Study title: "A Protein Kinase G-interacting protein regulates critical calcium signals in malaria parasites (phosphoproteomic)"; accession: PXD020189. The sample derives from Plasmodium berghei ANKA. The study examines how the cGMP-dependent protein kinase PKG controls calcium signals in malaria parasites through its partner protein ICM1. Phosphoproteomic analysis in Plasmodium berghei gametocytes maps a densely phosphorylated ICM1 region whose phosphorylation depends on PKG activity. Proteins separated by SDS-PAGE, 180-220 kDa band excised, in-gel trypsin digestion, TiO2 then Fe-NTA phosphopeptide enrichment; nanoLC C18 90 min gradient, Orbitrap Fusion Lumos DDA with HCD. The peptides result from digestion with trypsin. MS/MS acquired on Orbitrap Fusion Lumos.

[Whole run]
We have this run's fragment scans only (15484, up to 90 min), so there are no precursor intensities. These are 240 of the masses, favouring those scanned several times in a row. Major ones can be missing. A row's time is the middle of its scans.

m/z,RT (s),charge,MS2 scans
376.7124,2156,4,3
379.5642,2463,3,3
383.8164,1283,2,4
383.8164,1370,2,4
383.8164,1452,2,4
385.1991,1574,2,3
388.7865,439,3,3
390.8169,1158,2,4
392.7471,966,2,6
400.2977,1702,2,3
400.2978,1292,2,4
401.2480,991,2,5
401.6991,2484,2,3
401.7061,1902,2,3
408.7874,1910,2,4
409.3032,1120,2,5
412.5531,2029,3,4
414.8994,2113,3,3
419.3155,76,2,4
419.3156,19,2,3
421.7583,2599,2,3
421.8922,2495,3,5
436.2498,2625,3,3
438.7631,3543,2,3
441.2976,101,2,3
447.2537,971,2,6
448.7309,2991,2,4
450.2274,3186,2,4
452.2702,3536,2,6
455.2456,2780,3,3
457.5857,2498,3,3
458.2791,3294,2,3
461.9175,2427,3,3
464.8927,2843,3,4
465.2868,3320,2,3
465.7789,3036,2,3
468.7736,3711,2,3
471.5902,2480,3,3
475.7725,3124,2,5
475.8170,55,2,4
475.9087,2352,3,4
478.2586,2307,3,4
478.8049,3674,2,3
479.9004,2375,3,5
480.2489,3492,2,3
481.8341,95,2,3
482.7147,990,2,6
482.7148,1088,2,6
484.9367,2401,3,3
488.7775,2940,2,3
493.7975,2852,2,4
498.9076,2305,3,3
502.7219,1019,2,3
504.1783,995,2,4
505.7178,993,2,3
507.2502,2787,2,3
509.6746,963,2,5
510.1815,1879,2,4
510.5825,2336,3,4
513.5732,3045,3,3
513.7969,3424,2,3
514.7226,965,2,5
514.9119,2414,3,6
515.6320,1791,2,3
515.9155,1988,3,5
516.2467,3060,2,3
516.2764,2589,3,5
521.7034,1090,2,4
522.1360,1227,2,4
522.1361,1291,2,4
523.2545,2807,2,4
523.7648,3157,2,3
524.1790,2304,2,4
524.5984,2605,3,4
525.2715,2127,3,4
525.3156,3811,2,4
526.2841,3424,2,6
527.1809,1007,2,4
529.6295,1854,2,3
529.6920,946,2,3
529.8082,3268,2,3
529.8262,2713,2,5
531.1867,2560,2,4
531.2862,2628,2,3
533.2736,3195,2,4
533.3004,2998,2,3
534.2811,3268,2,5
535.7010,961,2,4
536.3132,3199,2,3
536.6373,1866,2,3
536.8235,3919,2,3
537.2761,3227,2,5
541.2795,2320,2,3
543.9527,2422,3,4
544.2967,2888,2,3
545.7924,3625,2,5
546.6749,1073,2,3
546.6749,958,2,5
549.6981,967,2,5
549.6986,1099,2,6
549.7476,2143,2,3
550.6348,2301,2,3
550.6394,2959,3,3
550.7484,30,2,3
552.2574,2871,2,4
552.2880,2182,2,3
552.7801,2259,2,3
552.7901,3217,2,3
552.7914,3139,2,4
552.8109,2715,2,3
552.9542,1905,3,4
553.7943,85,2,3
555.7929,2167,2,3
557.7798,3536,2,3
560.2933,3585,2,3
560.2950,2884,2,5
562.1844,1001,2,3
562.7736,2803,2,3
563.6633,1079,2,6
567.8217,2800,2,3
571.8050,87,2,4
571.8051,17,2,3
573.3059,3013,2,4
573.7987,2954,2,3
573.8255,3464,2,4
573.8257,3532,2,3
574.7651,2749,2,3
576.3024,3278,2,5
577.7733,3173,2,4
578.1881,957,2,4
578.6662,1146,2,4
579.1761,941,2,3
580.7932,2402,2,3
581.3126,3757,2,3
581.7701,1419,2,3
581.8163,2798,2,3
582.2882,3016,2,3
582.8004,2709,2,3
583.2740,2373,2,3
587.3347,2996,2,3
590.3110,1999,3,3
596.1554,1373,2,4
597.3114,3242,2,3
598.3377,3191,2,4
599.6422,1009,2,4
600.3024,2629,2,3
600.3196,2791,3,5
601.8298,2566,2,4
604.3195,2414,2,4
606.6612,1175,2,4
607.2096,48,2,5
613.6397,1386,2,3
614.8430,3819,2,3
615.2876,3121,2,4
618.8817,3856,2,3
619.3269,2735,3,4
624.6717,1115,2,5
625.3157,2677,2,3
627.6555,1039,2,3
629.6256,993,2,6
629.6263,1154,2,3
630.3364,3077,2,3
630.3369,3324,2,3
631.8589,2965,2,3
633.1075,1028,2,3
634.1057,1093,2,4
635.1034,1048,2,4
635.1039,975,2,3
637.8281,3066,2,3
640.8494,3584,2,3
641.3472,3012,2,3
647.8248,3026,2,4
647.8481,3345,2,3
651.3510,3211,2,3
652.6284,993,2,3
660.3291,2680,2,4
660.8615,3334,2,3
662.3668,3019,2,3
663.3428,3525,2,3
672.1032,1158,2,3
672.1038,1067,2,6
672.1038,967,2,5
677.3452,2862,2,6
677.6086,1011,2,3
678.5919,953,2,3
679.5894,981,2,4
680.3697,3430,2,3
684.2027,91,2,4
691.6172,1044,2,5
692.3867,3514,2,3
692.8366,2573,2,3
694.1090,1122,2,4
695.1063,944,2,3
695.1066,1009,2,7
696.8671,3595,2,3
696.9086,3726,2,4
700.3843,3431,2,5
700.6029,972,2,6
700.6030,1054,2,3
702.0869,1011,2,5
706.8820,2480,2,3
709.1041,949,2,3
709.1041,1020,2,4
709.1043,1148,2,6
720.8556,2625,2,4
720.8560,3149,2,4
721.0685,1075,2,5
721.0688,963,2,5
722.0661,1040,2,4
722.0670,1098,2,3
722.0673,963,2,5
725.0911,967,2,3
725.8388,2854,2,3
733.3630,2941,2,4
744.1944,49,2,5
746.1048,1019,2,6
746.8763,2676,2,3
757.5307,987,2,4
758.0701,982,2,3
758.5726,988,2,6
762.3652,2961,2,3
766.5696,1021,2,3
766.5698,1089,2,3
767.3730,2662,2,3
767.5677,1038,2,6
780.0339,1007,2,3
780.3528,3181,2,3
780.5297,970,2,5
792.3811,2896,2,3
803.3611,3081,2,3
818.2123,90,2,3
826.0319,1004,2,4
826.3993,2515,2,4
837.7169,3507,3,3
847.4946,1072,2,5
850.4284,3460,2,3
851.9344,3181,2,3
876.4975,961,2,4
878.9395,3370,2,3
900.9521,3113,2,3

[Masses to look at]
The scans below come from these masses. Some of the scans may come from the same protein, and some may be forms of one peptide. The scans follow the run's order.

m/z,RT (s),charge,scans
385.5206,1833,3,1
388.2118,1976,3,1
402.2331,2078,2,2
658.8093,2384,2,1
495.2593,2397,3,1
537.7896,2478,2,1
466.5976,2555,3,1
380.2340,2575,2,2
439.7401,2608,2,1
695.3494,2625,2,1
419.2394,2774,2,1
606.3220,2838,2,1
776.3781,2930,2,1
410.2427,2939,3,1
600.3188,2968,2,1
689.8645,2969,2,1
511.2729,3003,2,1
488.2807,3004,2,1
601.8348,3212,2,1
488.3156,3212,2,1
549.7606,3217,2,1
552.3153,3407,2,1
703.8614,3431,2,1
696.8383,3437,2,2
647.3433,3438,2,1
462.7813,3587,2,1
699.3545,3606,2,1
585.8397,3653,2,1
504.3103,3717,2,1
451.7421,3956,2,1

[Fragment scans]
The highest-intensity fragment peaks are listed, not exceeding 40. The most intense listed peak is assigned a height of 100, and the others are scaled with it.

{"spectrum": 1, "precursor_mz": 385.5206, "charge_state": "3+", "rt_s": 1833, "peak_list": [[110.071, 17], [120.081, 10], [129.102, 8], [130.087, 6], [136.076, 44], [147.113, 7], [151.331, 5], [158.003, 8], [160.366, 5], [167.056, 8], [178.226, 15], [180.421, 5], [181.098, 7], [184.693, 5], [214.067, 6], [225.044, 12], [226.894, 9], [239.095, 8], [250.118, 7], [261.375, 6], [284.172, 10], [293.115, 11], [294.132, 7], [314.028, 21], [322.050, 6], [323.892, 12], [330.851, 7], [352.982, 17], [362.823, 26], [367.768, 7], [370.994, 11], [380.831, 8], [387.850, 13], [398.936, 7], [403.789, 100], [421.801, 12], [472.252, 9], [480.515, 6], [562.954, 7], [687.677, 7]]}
Call: YENYISTHK
ID confidence: tentative
Source protein: Uncharacterized protein (PBANKA_1425900, A0A509ARH9), if the peptide is right
Annotated peaks:
110.071,H immonium
129.102,y1-H2O
130.087,y1-NH3
136.076,Y immonium
147.113,y1
284.172,y2
293.115,b2
472.252,y4

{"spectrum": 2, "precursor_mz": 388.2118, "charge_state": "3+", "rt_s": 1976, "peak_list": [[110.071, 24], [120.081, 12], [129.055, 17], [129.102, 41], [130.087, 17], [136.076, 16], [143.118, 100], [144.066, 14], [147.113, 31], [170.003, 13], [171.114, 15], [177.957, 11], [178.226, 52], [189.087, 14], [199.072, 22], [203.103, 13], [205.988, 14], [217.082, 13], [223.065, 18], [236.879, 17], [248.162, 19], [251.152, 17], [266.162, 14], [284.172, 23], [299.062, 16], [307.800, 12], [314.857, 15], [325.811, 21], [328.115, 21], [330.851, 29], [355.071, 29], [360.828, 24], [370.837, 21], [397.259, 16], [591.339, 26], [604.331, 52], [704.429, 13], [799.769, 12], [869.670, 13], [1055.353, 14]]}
Call: IDTEIGHIHK
ID confidence: good
Source protein: Uncharacterized protein (PBANKA_1425900, A0A509ARH9)
Annotated peaks:
110.071,H immonium
129.102,y1-H2O
130.087,y1-NH3
147.113,y1
266.162,y2-H2O
284.172,y2
397.259,y3
591.339,y5
704.429,y6

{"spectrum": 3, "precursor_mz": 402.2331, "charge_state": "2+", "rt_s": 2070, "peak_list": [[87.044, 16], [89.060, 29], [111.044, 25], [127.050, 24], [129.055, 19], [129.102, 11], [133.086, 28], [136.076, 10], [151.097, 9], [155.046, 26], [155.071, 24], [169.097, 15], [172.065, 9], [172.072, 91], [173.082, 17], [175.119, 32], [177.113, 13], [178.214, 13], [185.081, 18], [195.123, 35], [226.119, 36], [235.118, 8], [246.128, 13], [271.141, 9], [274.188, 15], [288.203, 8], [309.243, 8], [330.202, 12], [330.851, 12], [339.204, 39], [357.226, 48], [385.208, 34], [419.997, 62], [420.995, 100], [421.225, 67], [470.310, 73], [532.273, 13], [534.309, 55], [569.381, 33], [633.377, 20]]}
Call: no peptide assigned

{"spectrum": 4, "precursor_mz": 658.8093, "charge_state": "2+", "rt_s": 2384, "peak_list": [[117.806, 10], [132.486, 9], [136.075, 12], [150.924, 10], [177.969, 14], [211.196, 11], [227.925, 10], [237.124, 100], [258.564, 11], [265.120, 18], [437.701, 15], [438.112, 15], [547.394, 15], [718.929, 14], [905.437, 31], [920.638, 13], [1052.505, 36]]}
Call: TYFSNNTNDIK
ID confidence: tentative
Source protein: Tetratricopeptide repeat protein (PBANKA_0711000, A0A509AJS4), if the peptide is right
Annotated peaks:
136.075,Y immonium
237.124,a2
265.120,b2
905.437,y8
1052.505,y9

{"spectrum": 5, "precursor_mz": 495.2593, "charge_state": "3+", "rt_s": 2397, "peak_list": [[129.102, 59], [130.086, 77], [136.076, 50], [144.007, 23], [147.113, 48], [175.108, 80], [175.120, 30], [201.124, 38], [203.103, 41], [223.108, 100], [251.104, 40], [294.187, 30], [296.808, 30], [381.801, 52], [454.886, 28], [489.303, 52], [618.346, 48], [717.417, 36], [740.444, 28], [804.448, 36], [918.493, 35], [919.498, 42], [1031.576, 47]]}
Call: TTSYINSVEDVKK
ID confidence: firm
Source protein: Uncharacterized protein (PBANKA_0719700, A0A509AIV3)
Annotated peaks:
129.102,y1-H2O
130.086,y1-NH3
136.076,Y immonium
147.113,y1
175.108,a2
203.103,b2
223.108,internal SY-CO
251.104,internal SY
489.303,y4
618.346,y5
717.417,y6
804.448,y7
918.493,y8
1031.576,y9

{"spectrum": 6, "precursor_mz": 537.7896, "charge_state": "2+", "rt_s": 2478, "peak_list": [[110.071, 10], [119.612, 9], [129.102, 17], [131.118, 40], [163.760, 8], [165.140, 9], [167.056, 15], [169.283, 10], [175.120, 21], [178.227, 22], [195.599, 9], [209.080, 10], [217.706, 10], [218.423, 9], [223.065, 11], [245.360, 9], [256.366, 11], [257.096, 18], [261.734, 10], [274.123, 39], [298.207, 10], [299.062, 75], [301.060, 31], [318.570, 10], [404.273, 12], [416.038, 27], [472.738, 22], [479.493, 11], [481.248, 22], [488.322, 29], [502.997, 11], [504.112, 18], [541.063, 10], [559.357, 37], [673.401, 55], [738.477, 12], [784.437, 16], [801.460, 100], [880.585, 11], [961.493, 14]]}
Call: LC[Carbamidomethyl]QNASLLR
ID confidence: firm
Source protein: Uncharacterized protein (PBANKA_1425900, A0A509ARH9)
Annotated peaks:
175.120,y1
274.123,b2
472.738,y8-NH3++
481.248,y8++
488.322,y4
559.357,y5
673.401,y6
784.437,y7-NH3
801.460,y7
961.493,y8

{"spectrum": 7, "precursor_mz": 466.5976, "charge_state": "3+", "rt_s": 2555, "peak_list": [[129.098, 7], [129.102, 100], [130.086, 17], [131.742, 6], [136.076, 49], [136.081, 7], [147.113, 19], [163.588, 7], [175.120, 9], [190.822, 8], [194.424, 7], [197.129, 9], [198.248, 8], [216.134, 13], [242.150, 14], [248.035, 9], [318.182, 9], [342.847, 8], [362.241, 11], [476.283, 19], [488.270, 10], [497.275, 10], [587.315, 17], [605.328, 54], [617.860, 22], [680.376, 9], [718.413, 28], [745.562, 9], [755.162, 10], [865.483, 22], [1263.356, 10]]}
Call: YKLQFLENSKK
ID confidence: firm
Source protein: Tetratricopeptide repeat protein (PBANKA_0711000, A0A509AJS4)
Annotated peaks:
129.102,y1-H2O
130.086,y1-NH3
136.076,Y immonium
147.113,y1
216.134,internal SK
242.150,internal LQ
362.241,y3
476.283,y4
488.270,y8-H2O++
497.275,y8++
587.315,y5-H2O
605.328,y5
617.860,y10++
680.376,b5
718.413,y6
865.483,y7

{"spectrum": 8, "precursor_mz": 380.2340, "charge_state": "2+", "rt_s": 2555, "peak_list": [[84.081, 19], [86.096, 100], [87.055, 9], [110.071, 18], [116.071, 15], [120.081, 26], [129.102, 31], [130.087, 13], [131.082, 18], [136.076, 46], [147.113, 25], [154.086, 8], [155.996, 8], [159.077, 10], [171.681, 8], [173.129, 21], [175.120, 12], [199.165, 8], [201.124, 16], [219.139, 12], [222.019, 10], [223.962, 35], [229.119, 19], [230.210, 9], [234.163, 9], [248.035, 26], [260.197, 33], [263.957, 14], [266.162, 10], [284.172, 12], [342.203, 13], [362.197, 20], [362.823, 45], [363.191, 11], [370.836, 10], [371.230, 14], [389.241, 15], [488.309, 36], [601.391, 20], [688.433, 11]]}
Call: ASIVELK
ID confidence: good
Source protein: WD repeat-containing protein (PBANKA_0105300, A0A509ADS3)
Annotated peaks:
84.081,K-NH3 immonium
86.096,L/I immonium
129.102,y1-H2O
130.087,y1-NH3
131.082,a2
147.113,y1
159.077,b2
260.197,y2
342.203,internal IVE
371.230,b4
389.241,y3
488.309,y4
601.391,y5

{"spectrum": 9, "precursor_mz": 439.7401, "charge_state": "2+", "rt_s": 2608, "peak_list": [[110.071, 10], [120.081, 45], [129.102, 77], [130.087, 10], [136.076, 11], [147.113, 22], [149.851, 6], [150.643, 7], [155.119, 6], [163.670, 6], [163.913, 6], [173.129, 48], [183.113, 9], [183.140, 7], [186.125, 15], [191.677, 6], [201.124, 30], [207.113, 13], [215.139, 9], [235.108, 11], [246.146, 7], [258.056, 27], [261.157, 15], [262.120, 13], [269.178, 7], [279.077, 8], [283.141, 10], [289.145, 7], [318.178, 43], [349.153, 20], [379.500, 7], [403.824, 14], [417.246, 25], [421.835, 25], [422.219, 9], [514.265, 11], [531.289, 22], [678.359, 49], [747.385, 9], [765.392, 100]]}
Call: ISFNVGNK
ID confidence: firm
Source protein: Uncharacterized protein (PBANKA_1425900, A0A509ARH9)
Annotated peaks:
120.081,F immonium
129.102,y1-H2O
130.087,y1-NH3
147.113,y1
173.129,a2
183.113,b2-H2O
201.124,b2
207.113,internal SF-CO
235.108,internal SF
261.157,y2
262.120,internal FN
318.178,y3
349.153,internal SFN
417.246,y4
514.265,y5-NH3
531.289,y5
678.359,y6
747.385,y7-H2O
765.392,y7

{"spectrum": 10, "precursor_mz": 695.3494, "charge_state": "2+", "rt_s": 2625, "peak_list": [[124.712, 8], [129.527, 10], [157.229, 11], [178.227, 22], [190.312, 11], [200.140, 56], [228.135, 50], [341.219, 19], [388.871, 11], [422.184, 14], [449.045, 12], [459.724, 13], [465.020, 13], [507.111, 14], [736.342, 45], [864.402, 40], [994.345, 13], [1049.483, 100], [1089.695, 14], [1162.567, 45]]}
Call: NLLGQQSNLC[Carbamidomethyl]SR
ID confidence: good
Source protein: Uncharacterized protein (PBANKA_0719700, A0A509AIV3)
Annotated peaks:
200.140,a2
228.135,b2
341.219,b3
422.184,y3
736.342,y6
864.402,y7
1049.483,y9
1162.567,y10

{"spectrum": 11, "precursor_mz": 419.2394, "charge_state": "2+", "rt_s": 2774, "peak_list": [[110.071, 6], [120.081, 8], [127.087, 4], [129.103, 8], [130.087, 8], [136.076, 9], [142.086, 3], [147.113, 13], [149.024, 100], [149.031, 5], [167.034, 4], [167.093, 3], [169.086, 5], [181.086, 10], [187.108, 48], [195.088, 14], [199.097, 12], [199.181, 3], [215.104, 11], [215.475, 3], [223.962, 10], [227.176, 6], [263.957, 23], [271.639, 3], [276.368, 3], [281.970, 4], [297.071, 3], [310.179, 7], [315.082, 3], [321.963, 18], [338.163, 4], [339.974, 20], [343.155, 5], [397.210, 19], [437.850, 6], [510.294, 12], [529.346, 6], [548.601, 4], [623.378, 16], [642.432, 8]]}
Call: DVIISYK
ID confidence: firm
Source protein: Tetratricopeptide repeat protein (PBANKA_0711000, A0A509AJS4)
Annotated peaks:
129.103,y1-H2O
130.087,y1-NH3
136.076,Y immonium
147.113,y1
187.108,a2
215.104,b2
310.179,y2
397.210,y3
510.294,y4
623.378,y5

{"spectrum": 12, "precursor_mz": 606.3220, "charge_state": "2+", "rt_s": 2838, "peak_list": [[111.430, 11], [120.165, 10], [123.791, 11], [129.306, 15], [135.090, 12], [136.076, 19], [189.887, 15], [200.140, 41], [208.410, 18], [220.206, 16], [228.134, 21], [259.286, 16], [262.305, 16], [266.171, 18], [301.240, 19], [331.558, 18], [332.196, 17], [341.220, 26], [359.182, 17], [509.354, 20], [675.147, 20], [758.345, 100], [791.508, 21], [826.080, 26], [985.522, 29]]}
Call: NILIPNEENR
ID confidence: good
Source protein: Armadillo repeat protein, putative (PBANKA_0826600, A0A509AHQ0)
Annotated peaks:
200.140,a2
228.134,b2
341.220,b3
758.345,y6

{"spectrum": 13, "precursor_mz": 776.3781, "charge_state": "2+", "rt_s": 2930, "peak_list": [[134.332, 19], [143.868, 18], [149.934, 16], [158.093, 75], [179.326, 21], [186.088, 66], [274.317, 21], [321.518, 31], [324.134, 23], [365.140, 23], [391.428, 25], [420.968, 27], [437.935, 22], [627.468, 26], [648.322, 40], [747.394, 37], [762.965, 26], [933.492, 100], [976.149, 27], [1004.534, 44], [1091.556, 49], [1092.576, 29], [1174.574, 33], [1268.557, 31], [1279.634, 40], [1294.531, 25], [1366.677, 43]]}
Call: NASSTSASVVEDLSGK
ID confidence: good
Source protein: Tetratricopeptide repeat protein (PBANKA_0711000, A0A509AJS4)
Annotated peaks:
158.093,a2
186.088,b2
648.322,y6
747.394,y7
933.492,y9
1004.534,y10
1091.556,y11
1174.574,y12-H2O
1279.634,y13
1366.677,y14

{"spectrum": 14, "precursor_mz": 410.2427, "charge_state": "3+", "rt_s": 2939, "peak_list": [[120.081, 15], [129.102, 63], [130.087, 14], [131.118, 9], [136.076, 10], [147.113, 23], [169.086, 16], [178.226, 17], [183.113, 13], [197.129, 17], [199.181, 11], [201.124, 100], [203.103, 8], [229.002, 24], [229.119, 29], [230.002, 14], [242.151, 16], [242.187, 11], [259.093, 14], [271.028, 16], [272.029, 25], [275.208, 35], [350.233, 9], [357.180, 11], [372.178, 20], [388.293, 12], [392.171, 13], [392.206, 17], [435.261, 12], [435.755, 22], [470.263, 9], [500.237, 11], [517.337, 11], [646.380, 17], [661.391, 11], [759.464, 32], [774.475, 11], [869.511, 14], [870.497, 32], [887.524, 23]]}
Call: IDIQLEEIKK
ID confidence: firm
Source protein: Uncharacterized protein (PBANKA_0719700, A0A509AIV3)
Annotated peaks:
129.102,y1-H2O
130.087,y1-NH3
147.113,y1
201.124,a2
229.119,b2
242.151,internal IQ
242.187,internal IK
259.093,internal EE
275.208,y2
357.180,internal DIQ
372.178,internal LEE
388.293,y3
435.261,y7-H2O++
435.755,y7-NH3++
470.263,b4
500.237,internal QLEE
517.337,y4
646.380,y5
759.464,y6
869.511,y7-H2O
870.497,y7-NH3
887.524,y7

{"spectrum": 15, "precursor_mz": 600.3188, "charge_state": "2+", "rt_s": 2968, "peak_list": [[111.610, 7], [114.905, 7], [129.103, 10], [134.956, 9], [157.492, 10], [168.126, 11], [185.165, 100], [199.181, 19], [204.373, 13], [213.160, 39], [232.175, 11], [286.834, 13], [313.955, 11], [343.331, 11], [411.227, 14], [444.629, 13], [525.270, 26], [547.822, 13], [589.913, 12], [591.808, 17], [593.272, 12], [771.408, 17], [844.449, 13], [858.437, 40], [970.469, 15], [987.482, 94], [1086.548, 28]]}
Call: IVESFVNTYK
ID confidence: firm
Source protein: Uncharacterized protein (PBANKA_1425900, A0A509ARH9)
Annotated peaks:
129.103,y1-H2O
185.165,a2
213.160,b2
411.227,y3
525.270,y4
591.808,prec-NH3++
771.408,y6
858.437,y7
987.482,y8
1086.548,y9

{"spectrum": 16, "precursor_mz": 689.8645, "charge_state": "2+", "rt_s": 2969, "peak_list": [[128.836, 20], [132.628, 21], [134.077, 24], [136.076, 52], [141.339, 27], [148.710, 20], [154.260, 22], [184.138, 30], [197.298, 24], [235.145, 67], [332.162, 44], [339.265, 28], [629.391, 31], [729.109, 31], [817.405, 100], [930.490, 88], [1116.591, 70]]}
Call: VYSVLGNEQIEK
ID confidence: good
Source protein: Uncharacterized protein (PBANKA_1411200, A0A509ATS7)
Annotated peaks:
136.076,Y immonium
235.145,a2
332.162,b3-H2O
817.405,y7
930.490,y8
1116.591,y10

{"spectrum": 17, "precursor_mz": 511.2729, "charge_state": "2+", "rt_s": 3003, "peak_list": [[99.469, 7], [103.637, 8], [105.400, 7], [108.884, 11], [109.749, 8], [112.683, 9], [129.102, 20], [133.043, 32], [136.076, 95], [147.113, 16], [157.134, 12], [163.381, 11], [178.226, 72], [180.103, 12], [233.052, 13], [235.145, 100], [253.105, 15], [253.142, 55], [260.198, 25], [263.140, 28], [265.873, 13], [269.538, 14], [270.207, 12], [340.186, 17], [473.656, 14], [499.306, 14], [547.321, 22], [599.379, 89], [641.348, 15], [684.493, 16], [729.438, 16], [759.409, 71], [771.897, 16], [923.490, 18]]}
Call: VYC[Carbamidomethyl]PIELK
ID confidence: good
Source protein: Uncharacterized protein (PBANKA_0719700, A0A509AIV3)
Annotated peaks:
129.102,y1-H2O
133.043,C(cam) immonium
136.076,Y immonium
147.113,y1
235.145,a2
260.198,y2
263.140,b2
340.186,internal PIE
599.379,y5
759.409,y6

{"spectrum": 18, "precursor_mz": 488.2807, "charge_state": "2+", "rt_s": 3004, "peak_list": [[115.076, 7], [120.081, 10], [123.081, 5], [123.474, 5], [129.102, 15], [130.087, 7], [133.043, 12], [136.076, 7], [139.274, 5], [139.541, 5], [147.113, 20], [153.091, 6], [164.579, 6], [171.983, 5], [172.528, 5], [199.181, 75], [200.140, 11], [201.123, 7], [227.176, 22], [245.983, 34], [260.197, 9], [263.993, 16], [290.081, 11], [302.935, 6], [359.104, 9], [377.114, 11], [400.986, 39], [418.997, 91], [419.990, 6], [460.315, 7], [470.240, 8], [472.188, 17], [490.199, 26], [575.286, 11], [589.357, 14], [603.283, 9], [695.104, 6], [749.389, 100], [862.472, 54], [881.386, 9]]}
Call: ILC[Carbamidomethyl]ESLIK
ID confidence: firm
Source protein: WD repeat-containing protein (PBANKA_0105300, A0A509ADS3)
Annotated peaks:
129.102,y1-H2O
130.087,y1-NH3
133.043,C(cam) immonium
147.113,y1
199.181,a2
201.123,internal SL
227.176,b2
260.197,y2
290.081,internal C[Carbamidomethyl]E
359.104,internal C[Carbamidomethyl]ES-H2O
377.114,internal C[Carbamidomethyl]ES
460.315,y4
490.199,internal LC[Carbamidomethyl]ES
575.286,a5
589.357,y5
603.283,b5
749.389,y6
862.472,y7

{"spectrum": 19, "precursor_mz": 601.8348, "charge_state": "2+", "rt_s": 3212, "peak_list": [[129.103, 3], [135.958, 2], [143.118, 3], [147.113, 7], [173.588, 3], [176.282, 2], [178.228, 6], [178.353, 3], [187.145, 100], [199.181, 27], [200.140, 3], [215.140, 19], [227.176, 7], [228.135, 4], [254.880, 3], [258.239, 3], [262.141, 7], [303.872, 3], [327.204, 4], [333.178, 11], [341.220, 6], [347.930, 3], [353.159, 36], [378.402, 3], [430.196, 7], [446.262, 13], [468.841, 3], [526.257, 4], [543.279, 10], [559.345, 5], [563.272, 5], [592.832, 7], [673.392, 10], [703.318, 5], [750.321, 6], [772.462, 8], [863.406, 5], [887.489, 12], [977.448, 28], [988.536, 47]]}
Call: TLTDVNIIADK
ID confidence: firm
Source protein: Uncharacterized protein (PBANKA_1425900, A0A509ARH9)
Annotated peaks:
129.103,y1-H2O
147.113,y1
187.145,a2
199.181,internal II-CO
200.140,internal NI-CO
215.140,b2
227.176,internal II
228.135,internal NI
262.141,y2
327.204,internal VNI
333.178,y3
341.220,internal NII
430.196,internal TDVN
446.262,y4
559.345,y5
592.832,prec-H2O++
673.392,y6
772.462,y7
887.489,y8
988.536,y9

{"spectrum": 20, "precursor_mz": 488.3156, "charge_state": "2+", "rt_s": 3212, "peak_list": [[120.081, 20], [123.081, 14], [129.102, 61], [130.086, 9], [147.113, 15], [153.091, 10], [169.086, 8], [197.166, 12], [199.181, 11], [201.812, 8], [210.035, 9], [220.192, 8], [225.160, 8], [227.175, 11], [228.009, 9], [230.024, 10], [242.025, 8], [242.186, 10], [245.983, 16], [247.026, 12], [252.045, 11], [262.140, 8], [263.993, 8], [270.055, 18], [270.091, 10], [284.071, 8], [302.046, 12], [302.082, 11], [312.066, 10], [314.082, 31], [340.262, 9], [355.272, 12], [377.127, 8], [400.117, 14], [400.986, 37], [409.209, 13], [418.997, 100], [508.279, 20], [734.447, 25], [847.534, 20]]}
Call: KLILVFDK
ID confidence: firm
Source protein: Uncharacterized protein (PBANKA_0930800, A0A509AIW0)
Annotated peaks:
120.081,F immonium
129.102,y1-H2O
130.086,y1-NH3
147.113,y1
225.160,b2-NH3
242.186,b2
262.140,y2
340.262,internal LIL
355.272,b3
409.209,y3
508.279,y4
734.447,y6
847.534,y7

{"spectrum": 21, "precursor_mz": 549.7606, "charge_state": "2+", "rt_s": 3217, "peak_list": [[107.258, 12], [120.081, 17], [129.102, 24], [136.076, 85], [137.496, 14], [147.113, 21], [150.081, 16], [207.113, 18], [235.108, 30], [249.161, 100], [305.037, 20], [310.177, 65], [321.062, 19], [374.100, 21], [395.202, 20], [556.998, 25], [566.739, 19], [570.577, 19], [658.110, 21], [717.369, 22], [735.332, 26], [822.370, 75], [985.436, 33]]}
Call: IYSFYDYK
ID confidence: firm
Source protein: Tetratricopeptide repeat protein (PBANKA_0711000, A0A509AJS4)
Annotated peaks:
120.081,F immonium
129.102,y1-H2O
136.076,Y immonium
147.113,y1
207.113,internal SF-CO
235.108,internal SF
249.161,a2
310.177,y2
735.332,y5
822.370,y6
985.436,y7

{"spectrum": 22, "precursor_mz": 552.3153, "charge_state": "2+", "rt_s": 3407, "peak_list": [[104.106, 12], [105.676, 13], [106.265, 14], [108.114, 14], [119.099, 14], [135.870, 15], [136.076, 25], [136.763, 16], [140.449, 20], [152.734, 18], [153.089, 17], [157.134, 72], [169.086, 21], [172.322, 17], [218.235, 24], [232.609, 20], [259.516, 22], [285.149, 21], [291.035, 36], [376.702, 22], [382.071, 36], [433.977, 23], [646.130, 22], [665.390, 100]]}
Call: no reliable match

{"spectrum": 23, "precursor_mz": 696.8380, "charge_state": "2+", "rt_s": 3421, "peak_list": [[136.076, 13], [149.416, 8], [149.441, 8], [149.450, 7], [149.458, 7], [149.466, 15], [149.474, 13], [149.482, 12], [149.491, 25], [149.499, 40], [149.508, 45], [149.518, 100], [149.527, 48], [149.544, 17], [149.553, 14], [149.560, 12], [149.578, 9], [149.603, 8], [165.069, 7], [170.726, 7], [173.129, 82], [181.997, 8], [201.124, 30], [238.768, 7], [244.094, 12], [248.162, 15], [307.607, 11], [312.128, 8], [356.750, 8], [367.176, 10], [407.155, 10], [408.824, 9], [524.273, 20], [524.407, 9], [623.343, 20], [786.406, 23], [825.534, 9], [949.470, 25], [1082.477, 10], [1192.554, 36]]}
Call: SINEYYVFETK
ID confidence: firm
Source protein: Uncharacterized protein (PBANKA_1425900, A0A509ARH9)
Annotated peaks:
136.076,Y immonium
173.129,a2
201.124,b2
248.162,y2
407.155,internal NEY
524.273,y4
623.343,y5
786.406,y6
949.470,y7
1192.554,y9

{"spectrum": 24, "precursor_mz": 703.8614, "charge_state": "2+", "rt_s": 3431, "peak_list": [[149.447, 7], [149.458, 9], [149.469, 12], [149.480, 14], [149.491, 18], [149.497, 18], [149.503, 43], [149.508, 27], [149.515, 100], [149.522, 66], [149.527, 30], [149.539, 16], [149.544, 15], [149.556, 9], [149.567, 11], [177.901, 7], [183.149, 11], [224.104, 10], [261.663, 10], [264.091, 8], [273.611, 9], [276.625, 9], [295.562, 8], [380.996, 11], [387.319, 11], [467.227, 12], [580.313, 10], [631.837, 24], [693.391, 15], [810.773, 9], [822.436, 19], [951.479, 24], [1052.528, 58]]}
Call: GSPLTEEIIYER
ID confidence: firm
Source protein: Uncharacterized protein (PBANKA_1425900, A0A509ARH9)
Annotated peaks:
224.104,b3-H2O
467.227,y3
580.313,y4
631.837,y10++
693.391,y5
822.436,y6
951.479,y7
1052.528,y8

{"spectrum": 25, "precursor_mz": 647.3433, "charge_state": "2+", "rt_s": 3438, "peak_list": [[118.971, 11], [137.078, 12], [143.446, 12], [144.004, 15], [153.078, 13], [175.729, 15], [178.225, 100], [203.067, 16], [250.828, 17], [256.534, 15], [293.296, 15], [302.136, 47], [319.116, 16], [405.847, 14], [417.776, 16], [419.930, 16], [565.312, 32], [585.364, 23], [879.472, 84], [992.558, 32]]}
Call: SDVLSNIYINR
ID confidence: good
Source protein: E3 ubiquitin-protein ligase listerin (PBANKA_1230300, A0A509AQL8)
Annotated peaks:
203.067,b2
302.136,b3
565.312,y4
879.472,y7
992.558,y8

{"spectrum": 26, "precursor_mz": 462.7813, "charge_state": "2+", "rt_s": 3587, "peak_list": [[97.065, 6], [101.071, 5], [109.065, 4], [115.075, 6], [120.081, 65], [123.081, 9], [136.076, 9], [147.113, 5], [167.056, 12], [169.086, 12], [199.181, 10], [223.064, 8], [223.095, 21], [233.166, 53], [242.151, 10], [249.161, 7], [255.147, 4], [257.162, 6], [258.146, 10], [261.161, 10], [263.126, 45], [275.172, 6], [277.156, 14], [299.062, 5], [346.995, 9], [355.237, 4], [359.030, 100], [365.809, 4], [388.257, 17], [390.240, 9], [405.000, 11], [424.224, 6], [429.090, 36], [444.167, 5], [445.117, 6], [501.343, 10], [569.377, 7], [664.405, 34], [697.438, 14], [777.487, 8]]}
Call: FLYILQK
ID confidence: firm
Source protein: Armadillo repeat protein, putative (PBANKA_0826600, A0A509AHQ0)
Annotated peaks:
101.071,Q immonium
120.081,F immonium
136.076,Y immonium
147.113,y1
233.166,a2
257.162,y2-H2O
258.146,y2-NH3
261.161,b2
275.172,y2
355.237,internal ILQ
388.257,y3
390.240,internal LYI
424.224,b3
501.343,y4
664.405,y5
777.487,y6

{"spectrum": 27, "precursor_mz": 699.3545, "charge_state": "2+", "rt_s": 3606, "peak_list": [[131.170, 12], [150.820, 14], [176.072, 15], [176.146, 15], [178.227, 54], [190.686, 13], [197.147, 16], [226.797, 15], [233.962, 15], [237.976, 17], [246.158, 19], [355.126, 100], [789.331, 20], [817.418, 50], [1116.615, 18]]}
Call: [Gln->pyro-Glu]-QDQLLTQNIDAR
ID confidence: good
Source protein: Tetratricopeptide repeat protein (PBANKA_0711000, A0A509AJS4)
Annotated peaks:
246.158,y2
355.126,b3
817.418,y7

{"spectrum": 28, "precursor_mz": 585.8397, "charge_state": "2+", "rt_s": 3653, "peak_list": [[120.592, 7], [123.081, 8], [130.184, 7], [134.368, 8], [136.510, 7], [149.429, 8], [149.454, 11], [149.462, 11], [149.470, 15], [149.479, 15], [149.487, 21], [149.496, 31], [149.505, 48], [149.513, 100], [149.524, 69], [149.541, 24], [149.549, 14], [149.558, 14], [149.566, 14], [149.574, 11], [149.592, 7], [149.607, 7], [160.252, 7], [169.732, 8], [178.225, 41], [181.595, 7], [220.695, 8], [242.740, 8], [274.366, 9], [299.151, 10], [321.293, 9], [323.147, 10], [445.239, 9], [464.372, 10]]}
Call: no reliable match

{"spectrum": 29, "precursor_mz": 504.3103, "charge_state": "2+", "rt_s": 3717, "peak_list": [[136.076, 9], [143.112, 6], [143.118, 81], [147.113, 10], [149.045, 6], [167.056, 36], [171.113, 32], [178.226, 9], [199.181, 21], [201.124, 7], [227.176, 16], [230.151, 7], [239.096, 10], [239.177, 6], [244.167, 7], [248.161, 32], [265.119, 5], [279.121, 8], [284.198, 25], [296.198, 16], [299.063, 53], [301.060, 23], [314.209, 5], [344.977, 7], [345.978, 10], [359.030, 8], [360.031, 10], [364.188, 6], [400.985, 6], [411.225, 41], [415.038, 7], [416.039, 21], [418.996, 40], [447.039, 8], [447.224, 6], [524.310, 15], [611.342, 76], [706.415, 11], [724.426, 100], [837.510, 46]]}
Call: GLILSIYTK
ID confidence: firm
Source protein: Tetratricopeptide repeat protein (PBANKA_0711000, A0A509AJS4)
Annotated peaks:
136.076,Y immonium
143.118,a2
147.113,y1
171.113,b2
199.181,internal LI-CO
201.124,internal LS
227.176,internal LI
230.151,y2-H2O
248.161,y2
265.119,internal YT
284.198,b3
296.198,internal ILS-H2O
314.209,internal ILS
364.188,internal SIY
411.225,y3
524.310,y4
611.342,y5
706.415,y6-H2O
724.426,y6
837.510,y7

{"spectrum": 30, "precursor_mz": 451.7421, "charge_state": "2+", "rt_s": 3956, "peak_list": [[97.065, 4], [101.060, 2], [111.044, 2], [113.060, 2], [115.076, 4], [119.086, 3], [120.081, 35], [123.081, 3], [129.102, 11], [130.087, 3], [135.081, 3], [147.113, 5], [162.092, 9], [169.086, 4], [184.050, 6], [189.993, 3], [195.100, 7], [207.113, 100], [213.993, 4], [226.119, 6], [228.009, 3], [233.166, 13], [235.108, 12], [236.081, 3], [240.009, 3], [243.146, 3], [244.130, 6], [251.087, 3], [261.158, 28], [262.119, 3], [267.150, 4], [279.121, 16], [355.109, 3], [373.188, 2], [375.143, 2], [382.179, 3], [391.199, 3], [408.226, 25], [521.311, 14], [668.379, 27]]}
Call: SFFLFNK
ID confidence: firm
Source protein: Uncharacterized protein (PBANKA_1425900, A0A509ARH9)
Annotated peaks:
120.081,F immonium
129.102,y1-H2O
130.087,y1-NH3
147.113,y1
207.113,a2
235.108,b2
243.146,y2-H2O
244.130,y2-NH3
261.158,y2
262.119,internal FN
382.179,b3
391.199,y3-NH3
408.226,y3
521.311,y4
668.379,y5

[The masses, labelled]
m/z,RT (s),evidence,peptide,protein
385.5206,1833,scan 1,YENYISTHK (uncertain),"Uncharacterized protein (A0A509ARH9), if the peptide is right"
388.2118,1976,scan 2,IDTEIGHIHK,Uncharacterized protein (A0A509ARH9)
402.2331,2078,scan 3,not assigned,-
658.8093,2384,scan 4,TYFSNNTNDIK (uncertain),"Tetratricopeptide repeat protein (A0A509AJS4), if the peptide is right"
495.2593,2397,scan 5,TTSYINSVEDVKK,Uncharacterized protein (A0A509AIV3)
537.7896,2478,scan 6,LC[Carbamidomethyl]QNASLLR,Uncharacterized protein (A0A509ARH9)
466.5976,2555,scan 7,YKLQFLENSKK,Tetratricopeptide repeat protein (A0A509AJS4)
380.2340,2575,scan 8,ASIVELK,WD repeat-containing protein (A0A509ADS3)
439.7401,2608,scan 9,ISFNVGNK,Uncharacterized protein (A0A509ARH9)
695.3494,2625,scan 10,NLLGQQSNLC[Carbamidomethyl]SR,Uncharacterized protein (A0A509AIV3)
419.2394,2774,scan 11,DVIISYK,Tetratricopeptide repeat protein (A0A509AJS4)
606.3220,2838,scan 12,NILIPNEENR,"Armadillo repeat protein, putative (A0A509AHQ0)"
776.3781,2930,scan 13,NASSTSASVVEDLSGK,Tetratricopeptide repeat protein (A0A509AJS4)
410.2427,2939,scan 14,IDIQLEEIKK,Uncharacterized protein (A0A509AIV3)
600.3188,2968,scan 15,IVESFVNTYK,Uncharacterized protein (A0A509ARH9)
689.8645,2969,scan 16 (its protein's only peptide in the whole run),VYSVLGNEQIEK,Uncharacterized protein (A0A509ATS7) (rests on one peptide)
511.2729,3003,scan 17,VYC[Carbamidomethyl]PIELK,Uncharacterized protein (A0A509AIV3)
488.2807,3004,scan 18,ILC[Carbamidomethyl]ESLIK,WD repeat-containing protein (A0A509ADS3)
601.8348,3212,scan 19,TLTDVNIIADK,Uncharacterized protein (A0A509ARH9)
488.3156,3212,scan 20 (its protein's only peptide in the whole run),KLILVFDK,Uncharacterized protein (A0A509AIW0) (rests on one peptide)
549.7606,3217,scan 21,IYSFYDYK,Tetratricopeptide repeat protein (A0A509AJS4)
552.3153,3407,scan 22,not assigned,-
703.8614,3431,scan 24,GSPLTEEIIYER,Uncharacterized protein (A0A509ARH9)
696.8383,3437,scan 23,SINEYYVFETK,Uncharacterized protein (A0A509ARH9)
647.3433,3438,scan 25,SDVLSNIYINR,E3 ubiquitin-protein ligase listerin (A0A509AQL8)
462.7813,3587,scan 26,FLYILQK,"Armadillo repeat protein, putative (A0A509AHQ0)"
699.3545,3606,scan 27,[Gln->pyro-Glu]-QDQLLTQNIDAR,Tetratricopeptide repeat protein (A0A509AJS4)
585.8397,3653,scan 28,not assigned,-
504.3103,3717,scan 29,GLILSIYTK,Tetratricopeptide repeat protein (A0A509AJS4)
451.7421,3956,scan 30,SFFLFNK,Uncharacterized protein (A0A509ARH9)

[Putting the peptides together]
- Scans 2, 6, 9, 15, 19, 23, 24 and 30: 8 peptides of Uncharacterized protein (PBANKA_1425900, A0A509ARH9). These scans cover residues 61-71, 238-248, 749-756, 828-837, 861-872, 1017-1023, 1049-1057 and 1064-1073 of its 1303 residues. Scan 1 may belong here too.
- Scans 5, 10, 14 and 17: 4 peptides of Uncharacterized protein (PBANKA_0719700, A0A509AIV3). These scans cover residues 41-48, 194-205, 223-232 and 609-621 of its 755 residues.
- Scans 7, 11, 13, 21, 27 and 29: 6 peptides of Tetratricopeptide repeat protein (PBANKA_0711000, A0A509AJS4). These scans cover residues 112-118, 166-177, 294-309, 327-337, 611-618 and 682-690 of its 1341 residues. Scan 4 may belong here too.
- Scans 8 and 18: 2 peptides of WD repeat-containing protein (PBANKA_0105300, A0A509ADS3). These scans cover residues 1510-1516 and 1611-1618 of its 1778 residues.
- Scans 12 and 26: 2 peptides of Armadillo repeat protein, putative (PBANKA_0826600, A0A509AHQ0). These scans cover residues 845-851 and 1089-1098 of its 1369 residues.